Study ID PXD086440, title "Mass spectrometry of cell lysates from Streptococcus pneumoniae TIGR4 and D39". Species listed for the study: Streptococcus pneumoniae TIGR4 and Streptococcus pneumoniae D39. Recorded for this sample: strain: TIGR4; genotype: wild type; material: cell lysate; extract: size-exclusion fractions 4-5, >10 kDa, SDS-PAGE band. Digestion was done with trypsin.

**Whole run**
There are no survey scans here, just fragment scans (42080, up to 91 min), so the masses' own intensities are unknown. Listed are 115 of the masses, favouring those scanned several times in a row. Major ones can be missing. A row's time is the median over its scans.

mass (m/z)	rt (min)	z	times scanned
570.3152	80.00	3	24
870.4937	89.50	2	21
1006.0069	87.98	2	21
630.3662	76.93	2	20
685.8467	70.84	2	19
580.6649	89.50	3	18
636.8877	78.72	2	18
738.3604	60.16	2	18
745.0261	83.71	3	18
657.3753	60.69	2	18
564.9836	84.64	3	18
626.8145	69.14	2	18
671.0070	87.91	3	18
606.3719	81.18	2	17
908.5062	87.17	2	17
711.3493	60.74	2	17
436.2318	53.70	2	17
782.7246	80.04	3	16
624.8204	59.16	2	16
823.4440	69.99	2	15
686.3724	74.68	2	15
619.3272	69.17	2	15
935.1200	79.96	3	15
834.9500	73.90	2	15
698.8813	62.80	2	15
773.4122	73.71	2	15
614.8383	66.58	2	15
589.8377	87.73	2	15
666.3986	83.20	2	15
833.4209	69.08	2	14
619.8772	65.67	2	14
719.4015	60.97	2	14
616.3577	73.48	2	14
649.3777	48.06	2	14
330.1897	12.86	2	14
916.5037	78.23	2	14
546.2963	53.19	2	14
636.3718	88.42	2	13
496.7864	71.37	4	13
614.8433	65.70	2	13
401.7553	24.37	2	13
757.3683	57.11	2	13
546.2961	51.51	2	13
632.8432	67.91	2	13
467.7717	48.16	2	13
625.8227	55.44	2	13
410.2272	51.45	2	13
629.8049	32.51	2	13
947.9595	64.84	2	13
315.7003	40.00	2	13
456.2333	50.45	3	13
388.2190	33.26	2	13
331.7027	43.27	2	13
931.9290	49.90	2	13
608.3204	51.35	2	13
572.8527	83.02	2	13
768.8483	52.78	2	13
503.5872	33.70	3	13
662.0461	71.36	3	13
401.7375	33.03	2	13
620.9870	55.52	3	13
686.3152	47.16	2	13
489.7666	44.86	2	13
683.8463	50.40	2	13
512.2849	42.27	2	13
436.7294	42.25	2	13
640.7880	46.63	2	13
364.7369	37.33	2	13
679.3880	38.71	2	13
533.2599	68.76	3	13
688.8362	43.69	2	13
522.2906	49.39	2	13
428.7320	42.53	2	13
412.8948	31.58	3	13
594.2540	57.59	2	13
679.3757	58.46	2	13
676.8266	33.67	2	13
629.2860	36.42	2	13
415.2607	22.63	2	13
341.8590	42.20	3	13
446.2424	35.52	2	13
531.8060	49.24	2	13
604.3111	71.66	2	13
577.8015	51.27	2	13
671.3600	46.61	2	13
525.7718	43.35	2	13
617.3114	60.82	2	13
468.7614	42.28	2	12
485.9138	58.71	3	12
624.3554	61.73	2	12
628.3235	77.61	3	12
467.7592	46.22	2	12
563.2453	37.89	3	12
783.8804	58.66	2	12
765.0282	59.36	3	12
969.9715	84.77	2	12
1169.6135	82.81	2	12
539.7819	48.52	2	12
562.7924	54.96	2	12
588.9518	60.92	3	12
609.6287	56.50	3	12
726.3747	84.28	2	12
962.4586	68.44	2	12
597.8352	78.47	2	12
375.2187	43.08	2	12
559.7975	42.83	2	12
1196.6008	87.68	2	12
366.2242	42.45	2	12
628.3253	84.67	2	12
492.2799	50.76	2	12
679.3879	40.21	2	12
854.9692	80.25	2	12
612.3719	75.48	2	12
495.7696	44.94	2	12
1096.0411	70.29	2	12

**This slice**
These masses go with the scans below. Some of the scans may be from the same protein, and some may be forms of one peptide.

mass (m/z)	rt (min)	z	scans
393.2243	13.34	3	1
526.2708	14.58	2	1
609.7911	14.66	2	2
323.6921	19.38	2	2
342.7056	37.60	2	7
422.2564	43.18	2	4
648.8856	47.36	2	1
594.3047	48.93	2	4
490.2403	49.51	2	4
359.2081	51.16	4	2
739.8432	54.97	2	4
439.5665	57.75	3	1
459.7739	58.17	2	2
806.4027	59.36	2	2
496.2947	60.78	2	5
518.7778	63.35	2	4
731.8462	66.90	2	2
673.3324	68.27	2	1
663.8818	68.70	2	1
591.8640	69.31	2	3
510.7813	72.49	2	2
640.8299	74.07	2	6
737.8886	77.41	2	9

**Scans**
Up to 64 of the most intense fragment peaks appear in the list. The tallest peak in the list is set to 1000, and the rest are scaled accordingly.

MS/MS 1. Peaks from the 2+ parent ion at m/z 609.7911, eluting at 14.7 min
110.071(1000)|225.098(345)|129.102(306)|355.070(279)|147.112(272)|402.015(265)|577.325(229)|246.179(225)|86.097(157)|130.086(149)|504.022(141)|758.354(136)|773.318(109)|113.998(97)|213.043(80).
Ions assigned:
H immonium 110.071
y1-H2O 129.102
y1-NH3 130.086
y1 147.112
b2 225.098
y2 246.179
b7 773.318
ID: HSGYVNDAEVK - 90%
Protein: CTP synthase (pyrG, Q97S93)

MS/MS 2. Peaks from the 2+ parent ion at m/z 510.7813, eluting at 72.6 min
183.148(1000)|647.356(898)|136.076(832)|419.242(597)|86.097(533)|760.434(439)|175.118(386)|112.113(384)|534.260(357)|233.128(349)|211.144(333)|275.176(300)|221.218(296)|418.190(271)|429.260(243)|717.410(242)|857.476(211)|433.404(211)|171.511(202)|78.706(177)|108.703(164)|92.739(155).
Ions assigned:
L/I immonium 86.097
Y immonium 136.076
y1 175.118
internal-PI-CO 183.148
internal-PI 211.144
a2 233.128
y3 419.242
y4 534.260
y5 647.356
y6 760.434
y7 857.476
ID: YPIIDIMR - 99%
Protein: CTP synthase (pyrG, Q97S93)

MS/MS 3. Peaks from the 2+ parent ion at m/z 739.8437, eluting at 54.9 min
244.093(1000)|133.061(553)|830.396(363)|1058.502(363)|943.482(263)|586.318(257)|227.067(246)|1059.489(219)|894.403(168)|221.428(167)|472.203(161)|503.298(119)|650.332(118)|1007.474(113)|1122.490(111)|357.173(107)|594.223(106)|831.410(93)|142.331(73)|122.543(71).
Ions assigned:
b2-NH3 227.067
b2 244.093
b3 357.173
b4 472.203
y5 503.298
y6 650.332
y8-CH4SO 830.396
y8 894.403
y9-CH4SO 943.482
y9 1007.474
y10 1122.490
ID: DQIDIEDM(ox)GGTLR - 99%
Protein: CTP synthase (pyrG, Q97S93)

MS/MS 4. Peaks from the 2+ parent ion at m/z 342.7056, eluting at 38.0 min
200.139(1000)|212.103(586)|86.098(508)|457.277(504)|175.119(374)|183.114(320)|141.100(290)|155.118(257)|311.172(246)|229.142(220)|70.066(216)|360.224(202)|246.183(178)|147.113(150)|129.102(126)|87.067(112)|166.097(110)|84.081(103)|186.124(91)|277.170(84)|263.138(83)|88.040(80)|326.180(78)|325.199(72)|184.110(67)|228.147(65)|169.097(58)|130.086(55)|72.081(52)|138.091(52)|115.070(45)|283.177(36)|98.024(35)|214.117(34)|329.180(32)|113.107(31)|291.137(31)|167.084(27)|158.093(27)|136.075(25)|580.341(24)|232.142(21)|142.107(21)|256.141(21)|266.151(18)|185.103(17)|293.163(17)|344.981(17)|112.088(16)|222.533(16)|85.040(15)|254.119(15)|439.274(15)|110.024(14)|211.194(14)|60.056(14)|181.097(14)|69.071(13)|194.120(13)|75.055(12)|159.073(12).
Ions assigned: none made
ID: no peptide assigned

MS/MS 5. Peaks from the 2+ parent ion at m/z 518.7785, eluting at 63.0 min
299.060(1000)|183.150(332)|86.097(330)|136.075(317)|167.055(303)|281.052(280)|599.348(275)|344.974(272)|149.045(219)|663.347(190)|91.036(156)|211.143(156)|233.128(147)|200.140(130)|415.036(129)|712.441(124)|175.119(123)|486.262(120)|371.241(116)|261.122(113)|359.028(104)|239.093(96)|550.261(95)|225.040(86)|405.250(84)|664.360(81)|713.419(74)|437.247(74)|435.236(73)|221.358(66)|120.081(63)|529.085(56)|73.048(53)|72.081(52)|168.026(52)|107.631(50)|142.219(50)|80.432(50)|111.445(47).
Compared with scan 2, this peptide measures about 15.99 Da heavier. Recurring here: scan 2's y1. Shifted by that mass: scan 2's y3 to 435.236, y4 to 550.261, y5 to 663.347.
Ions assigned:
L/I immonium 86.097
Y immonium 136.075
y1 175.119
a2 233.128
b2 261.122
y3-CH4SO 371.241
y3 435.236
y7++ 437.247
y4-CH4SO 486.262
y4 550.261
y5-CH4SO 599.348
y5 663.347
ID: YPIIDIM(ox)R - 99%
Protein: CTP synthase (pyrG, Q97S93)

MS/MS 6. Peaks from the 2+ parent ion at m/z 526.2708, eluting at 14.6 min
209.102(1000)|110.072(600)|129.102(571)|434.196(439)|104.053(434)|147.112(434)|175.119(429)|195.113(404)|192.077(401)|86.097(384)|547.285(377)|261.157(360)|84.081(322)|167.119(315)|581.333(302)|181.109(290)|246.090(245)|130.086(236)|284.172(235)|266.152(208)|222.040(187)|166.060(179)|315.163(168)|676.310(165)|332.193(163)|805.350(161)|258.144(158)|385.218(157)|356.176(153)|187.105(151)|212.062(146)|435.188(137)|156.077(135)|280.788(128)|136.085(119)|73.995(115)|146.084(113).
Ions assigned:
K-NH3 immonium 84.081
H immonium 110.072
y1-H2O 129.102
y1-NH3 130.086
y1 147.112
a2 181.109
b2 209.102
y2 284.172
b3 356.176
y3 385.218
y5 581.333
ID: AHFDPVTHK - 99%
Protein: Cof family protein (SPD_1794, A0A0H2ZP04)

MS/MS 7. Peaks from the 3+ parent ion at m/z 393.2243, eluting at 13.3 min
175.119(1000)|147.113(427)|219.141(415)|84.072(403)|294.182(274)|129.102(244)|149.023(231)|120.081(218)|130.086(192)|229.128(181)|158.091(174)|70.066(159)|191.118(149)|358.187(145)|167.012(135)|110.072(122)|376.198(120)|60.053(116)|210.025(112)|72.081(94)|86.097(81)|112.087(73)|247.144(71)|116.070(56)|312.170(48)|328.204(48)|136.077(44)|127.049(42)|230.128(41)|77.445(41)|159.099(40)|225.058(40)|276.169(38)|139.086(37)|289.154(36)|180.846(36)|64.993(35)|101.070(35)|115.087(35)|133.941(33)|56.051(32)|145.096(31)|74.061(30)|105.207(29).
Ions assigned: none made
ID: no peptide assigned

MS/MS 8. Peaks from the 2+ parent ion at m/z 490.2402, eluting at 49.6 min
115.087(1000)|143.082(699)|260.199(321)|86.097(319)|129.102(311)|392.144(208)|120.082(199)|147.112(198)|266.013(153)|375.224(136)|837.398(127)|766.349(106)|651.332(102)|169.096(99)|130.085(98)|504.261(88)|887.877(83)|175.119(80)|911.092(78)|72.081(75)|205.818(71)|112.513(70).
Ions assigned:
L/I immonium 86.097
a2 115.087
F immonium 120.082
y1-H2O 129.102
y1-NH3 130.085
b2 143.082
y1 147.112
y2 260.199
y3 375.224
internal-DFE 392.144
y4 504.261
y5 651.332
y6 766.349
y7 837.398
ID: AAADFEDLK - 99%
Protein: Cof family protein (SPD_1794, A0A0H2ZP04)

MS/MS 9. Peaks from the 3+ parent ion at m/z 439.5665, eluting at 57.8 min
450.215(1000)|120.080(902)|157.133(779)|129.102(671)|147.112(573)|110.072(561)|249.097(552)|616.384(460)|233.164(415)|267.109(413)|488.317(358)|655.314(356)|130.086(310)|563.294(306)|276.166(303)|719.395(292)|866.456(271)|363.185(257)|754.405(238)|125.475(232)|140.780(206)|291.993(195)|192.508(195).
Ions assigned:
H immonium 110.072
F immonium 120.080
y1-H2O 129.102
y1-NH3 130.086
y1 147.112
a2 157.133
y3 363.185
y4 450.215
y5 563.294
b6 655.314
y7 719.395
y8 866.456
ID: ALEHFGVLSSEK - 99%
Protein: Cof family protein (SPD_1794, A0A0H2ZP04)

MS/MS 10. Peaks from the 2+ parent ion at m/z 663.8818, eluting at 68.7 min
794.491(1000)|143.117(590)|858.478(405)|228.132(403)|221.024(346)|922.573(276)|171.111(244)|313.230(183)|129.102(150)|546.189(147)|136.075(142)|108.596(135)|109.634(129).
Ions assigned:
a2 143.117
b2 171.111
b3 228.132
y7-CH4SO 794.491
y7 858.478
ID: GLGIQPNM(ox)LVIR - 90%
Protein: CTP synthase (pyrG, Q97S93)

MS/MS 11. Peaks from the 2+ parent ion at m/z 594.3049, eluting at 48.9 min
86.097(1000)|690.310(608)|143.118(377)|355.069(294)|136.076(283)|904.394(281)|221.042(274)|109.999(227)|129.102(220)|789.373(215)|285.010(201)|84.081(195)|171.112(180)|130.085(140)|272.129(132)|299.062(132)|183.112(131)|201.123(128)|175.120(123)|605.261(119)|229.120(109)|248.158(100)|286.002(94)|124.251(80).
Ions assigned:
L/I immonium 86.097
a2 143.118
b2 171.112
y1 175.120
y2-NH3 272.129
y6 690.310
y7 789.373
y8 904.394
ID: GLIDVSENANR - 99%
Protein: Replicative DNA helicase (dnaB, A0A0H2ZNF7)

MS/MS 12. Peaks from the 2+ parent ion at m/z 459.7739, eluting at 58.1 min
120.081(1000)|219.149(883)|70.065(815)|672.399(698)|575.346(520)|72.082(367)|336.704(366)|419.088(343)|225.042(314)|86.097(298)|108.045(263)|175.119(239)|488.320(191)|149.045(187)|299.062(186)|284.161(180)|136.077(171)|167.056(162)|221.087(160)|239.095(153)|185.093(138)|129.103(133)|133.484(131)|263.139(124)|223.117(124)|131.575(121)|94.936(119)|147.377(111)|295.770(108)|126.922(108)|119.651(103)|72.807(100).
Ions assigned:
P immonium 70.065
V immonium 72.082
L/I immonium 86.097
F immonium 120.081
y1 175.119
internal-PS 185.093
a2 219.149
internal-VPS 284.161
y6++ 336.704
y4 488.320
y5 575.346
y6 672.399
ID: FVPSVLTR - 98%
Protein: Cof family protein (SPD_1794, A0A0H2ZP04)

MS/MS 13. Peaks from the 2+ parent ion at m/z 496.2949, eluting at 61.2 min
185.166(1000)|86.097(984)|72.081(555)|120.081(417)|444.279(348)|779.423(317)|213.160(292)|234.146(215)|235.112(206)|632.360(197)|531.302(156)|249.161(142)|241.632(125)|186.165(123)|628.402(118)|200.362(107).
Ions assigned:
V immonium 72.081
L/I immonium 86.097
F immonium 120.081
a2 185.166
b2 213.160
y2 234.146
y4 444.279
y6 632.360
y7 779.423
ID: VLFTSPISK - 99%
Protein: Cof family protein (SPD_1794, A0A0H2ZP04)

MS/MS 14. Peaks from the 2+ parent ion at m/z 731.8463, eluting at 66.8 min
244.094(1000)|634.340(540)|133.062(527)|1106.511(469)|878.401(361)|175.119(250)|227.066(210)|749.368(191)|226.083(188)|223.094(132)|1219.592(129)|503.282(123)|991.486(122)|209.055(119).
Compared with scan 3, this peptide measures about 15.99 Da lighter. Shared peaks include scan 3's b2. Shifted by that mass: scan 3's y6 to 634.340, y8 to 878.401, y9 to 991.486, y10 to 1106.511.
Ions assigned:
y1 175.119
b2-H2O 226.083
b2-NH3 227.066
b2 244.094
y6 634.340
y7 749.368
y8 878.401
y9 991.486
y10 1106.511
y11 1219.592
ID: DQIDIEDMGGTLR - 99%
Protein: CTP synthase (pyrG, Q97S93)

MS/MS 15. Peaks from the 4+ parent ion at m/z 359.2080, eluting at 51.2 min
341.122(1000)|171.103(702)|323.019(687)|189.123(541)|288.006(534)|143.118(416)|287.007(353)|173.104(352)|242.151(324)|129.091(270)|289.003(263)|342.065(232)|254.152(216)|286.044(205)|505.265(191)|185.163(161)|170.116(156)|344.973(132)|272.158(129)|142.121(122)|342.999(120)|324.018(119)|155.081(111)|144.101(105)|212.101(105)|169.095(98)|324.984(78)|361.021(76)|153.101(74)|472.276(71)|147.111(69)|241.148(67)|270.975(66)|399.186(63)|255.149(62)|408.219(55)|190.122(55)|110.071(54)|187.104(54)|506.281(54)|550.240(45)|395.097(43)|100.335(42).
Ions assigned: none made
ID: unknown

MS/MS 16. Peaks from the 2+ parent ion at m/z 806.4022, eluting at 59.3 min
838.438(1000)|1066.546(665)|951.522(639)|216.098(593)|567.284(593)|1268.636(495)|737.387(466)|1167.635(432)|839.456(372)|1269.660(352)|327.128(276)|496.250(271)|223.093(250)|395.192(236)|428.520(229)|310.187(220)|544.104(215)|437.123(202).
Ions assigned:
b2 216.098
b3-NH3 327.128
y4 496.250
y5 567.284
y7 737.387
y8 838.438
y9 951.522
y10 1066.546
y12 1268.636
ID: SQQTTDITGIATGYR - 99%
Protein: Replicative DNA helicase (dnaB, A0A0H2ZNF7)

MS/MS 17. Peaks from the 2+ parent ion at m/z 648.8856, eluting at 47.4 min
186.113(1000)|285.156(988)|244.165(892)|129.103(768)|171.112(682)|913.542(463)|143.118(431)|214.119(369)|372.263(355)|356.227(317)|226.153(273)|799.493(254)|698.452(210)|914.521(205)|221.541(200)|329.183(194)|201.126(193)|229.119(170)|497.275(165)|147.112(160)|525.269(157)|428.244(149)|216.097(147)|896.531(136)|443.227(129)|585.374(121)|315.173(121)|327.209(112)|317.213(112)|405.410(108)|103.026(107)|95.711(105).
Ions assigned:
y1-H2O 129.103
a2 143.118
y1 147.112
b2 171.112
internal-NV 214.119
internal-NT 216.097
y2-H2O 226.153
y2 244.165
b3 285.156
internal-NTI 329.183
y3 372.263
y5 585.374
y6 698.452
y7 799.493
y8-NH3 896.531
y8 913.542
ID: VANVNTINVKPK - 99%
Protein: Large ribosomal subunit protein uL23 (rplW, Q04MN4)

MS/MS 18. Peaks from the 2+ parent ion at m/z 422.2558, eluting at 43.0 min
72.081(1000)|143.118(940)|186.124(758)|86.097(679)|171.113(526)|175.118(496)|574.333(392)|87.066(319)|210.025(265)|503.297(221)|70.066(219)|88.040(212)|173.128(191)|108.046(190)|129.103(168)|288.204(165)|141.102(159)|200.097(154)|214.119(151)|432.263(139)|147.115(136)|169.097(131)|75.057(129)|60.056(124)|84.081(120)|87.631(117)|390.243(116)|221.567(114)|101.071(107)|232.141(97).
Ions assigned:
V immonium 72.081
L/I immonium 86.097
a2 143.118
b2 171.113
y1 175.118
y2 232.141
y4 432.263
y5 503.297
y6 574.333
ID: GIVAASLGR - 99%
Protein: CTP synthase (pyrG, Q97S93)

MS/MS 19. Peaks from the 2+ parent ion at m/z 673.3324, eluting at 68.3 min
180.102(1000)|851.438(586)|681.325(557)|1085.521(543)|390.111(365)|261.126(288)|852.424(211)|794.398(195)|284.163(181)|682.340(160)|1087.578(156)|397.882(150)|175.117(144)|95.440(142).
Ions assigned:
y1 175.117
b2 261.126
y6 681.325
y7 794.398
y8 851.438
y10 1085.521
ID: IM(ox)SFGLGSFSQR - 90%
Protein: Cof family protein (SPD_1794, A0A0H2ZP04)

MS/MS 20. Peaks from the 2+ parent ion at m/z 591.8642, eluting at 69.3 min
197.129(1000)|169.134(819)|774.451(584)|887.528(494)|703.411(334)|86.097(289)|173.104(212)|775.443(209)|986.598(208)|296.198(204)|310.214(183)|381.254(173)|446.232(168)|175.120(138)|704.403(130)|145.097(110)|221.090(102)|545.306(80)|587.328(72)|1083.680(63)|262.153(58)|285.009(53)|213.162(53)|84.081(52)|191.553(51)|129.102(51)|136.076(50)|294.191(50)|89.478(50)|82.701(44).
Ions assigned:
L/I immonium 86.097
a2 169.134
y1 175.120
b2 197.129
internal-VI 213.162
y2 262.153
b3 296.198
internal-PVI 310.214
y6 703.411
y7 774.451
y8 887.528
y9 986.598
ID: VPVIALSQLSR - 99%
Protein: Replicative DNA helicase (dnaB, A0A0H2ZNF7)

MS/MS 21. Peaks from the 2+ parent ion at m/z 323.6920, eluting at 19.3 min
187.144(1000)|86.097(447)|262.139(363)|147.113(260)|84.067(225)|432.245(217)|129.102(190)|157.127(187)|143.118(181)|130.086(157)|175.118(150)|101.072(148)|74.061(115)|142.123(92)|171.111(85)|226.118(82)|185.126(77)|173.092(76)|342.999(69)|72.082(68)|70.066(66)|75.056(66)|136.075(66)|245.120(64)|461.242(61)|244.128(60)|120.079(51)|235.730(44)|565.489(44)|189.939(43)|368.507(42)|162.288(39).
Ions assigned: none made
ID: unassigned

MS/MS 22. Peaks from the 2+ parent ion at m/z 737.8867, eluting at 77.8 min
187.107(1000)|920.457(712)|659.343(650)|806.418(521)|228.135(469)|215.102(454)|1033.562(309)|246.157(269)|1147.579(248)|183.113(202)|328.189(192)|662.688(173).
Ions assigned:
a2 187.107
b2 215.102
internal-LN 228.135
y2 246.157
b3 328.189
y6 659.343
y7 806.418
y8 920.457
y9 1033.562
y10 1147.579
ID: DVLNLNFGNLEAR - 75%; DVLNINFGNLEAR - 20%
Protein: Replicative DNA helicase (dnaB, A0A0H2ZNF7)

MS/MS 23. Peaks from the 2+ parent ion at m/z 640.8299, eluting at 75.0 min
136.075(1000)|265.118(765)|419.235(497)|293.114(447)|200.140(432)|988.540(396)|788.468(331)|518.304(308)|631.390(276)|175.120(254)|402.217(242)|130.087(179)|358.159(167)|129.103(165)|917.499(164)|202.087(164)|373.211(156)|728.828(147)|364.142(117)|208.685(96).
Ions assigned: none made
ID: none found

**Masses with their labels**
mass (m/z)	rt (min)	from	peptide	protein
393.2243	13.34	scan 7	unknown	-
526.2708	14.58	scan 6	AHFDPVTHK	Cof family protein (A0A0H2ZP04)
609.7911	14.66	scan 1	HSGYVNDAEVK	pyrG
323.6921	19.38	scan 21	unknown	-
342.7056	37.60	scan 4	unknown	-
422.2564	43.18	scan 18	GIVAASLGR	pyrG
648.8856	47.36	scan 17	VANVNTINVKPK	rplW
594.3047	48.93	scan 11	GLIDVSENANR	dnaB
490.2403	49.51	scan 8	AAADFEDLK	Cof family protein (A0A0H2ZP04)
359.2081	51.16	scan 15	unknown	-
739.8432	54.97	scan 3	DQIDIEDM(ox)GGTLR	pyrG
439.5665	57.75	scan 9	ALEHFGVLSSEK	Cof family protein (A0A0H2ZP04)
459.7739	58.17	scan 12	FVPSVLTR	Cof family protein (A0A0H2ZP04)
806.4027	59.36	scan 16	SQQTTDITGIATGYR	dnaB
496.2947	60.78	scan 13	VLFTSPISK	Cof family protein (A0A0H2ZP04)
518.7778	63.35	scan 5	YPIIDIM(ox)R	pyrG
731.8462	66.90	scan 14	DQIDIEDMGGTLR	pyrG
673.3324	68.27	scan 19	IM(ox)SFGLGSFSQR	Cof family protein (A0A0H2ZP04)
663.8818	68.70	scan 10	GLGIQPNM(ox)LVIR	pyrG
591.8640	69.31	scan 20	VPVIALSQLSR	dnaB
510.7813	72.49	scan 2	YPIIDIMR	pyrG
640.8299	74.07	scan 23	unknown	-
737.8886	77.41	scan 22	DVLNLNFGNLEAR (I or L uncertain)	dnaB

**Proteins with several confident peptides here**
- Scans 1, 2, 3, 5, 10, 14 and 18: 5 peptides of CTP synthase (pyrG, Q97S93). These scans cover residues 19-27, 202-213, 316-326 and 413-433 of its 535 residues.
- Scans 6, 8, 9, 12, 13 and 19: 6 peptides of Cof family protein (SPD_1794, A0A0H2ZP04). These scans cover residues 76-84, 114-125, 129-136, 180-188, 272-283 and 417-425 of its 462 residues.
- Scans 11, 16, 20 and 22: 4 peptides of Replicative DNA helicase (dnaB, A0A0H2ZNF7). These scans cover residues 146-156, 164-191 and 354-364 of its 450 residues.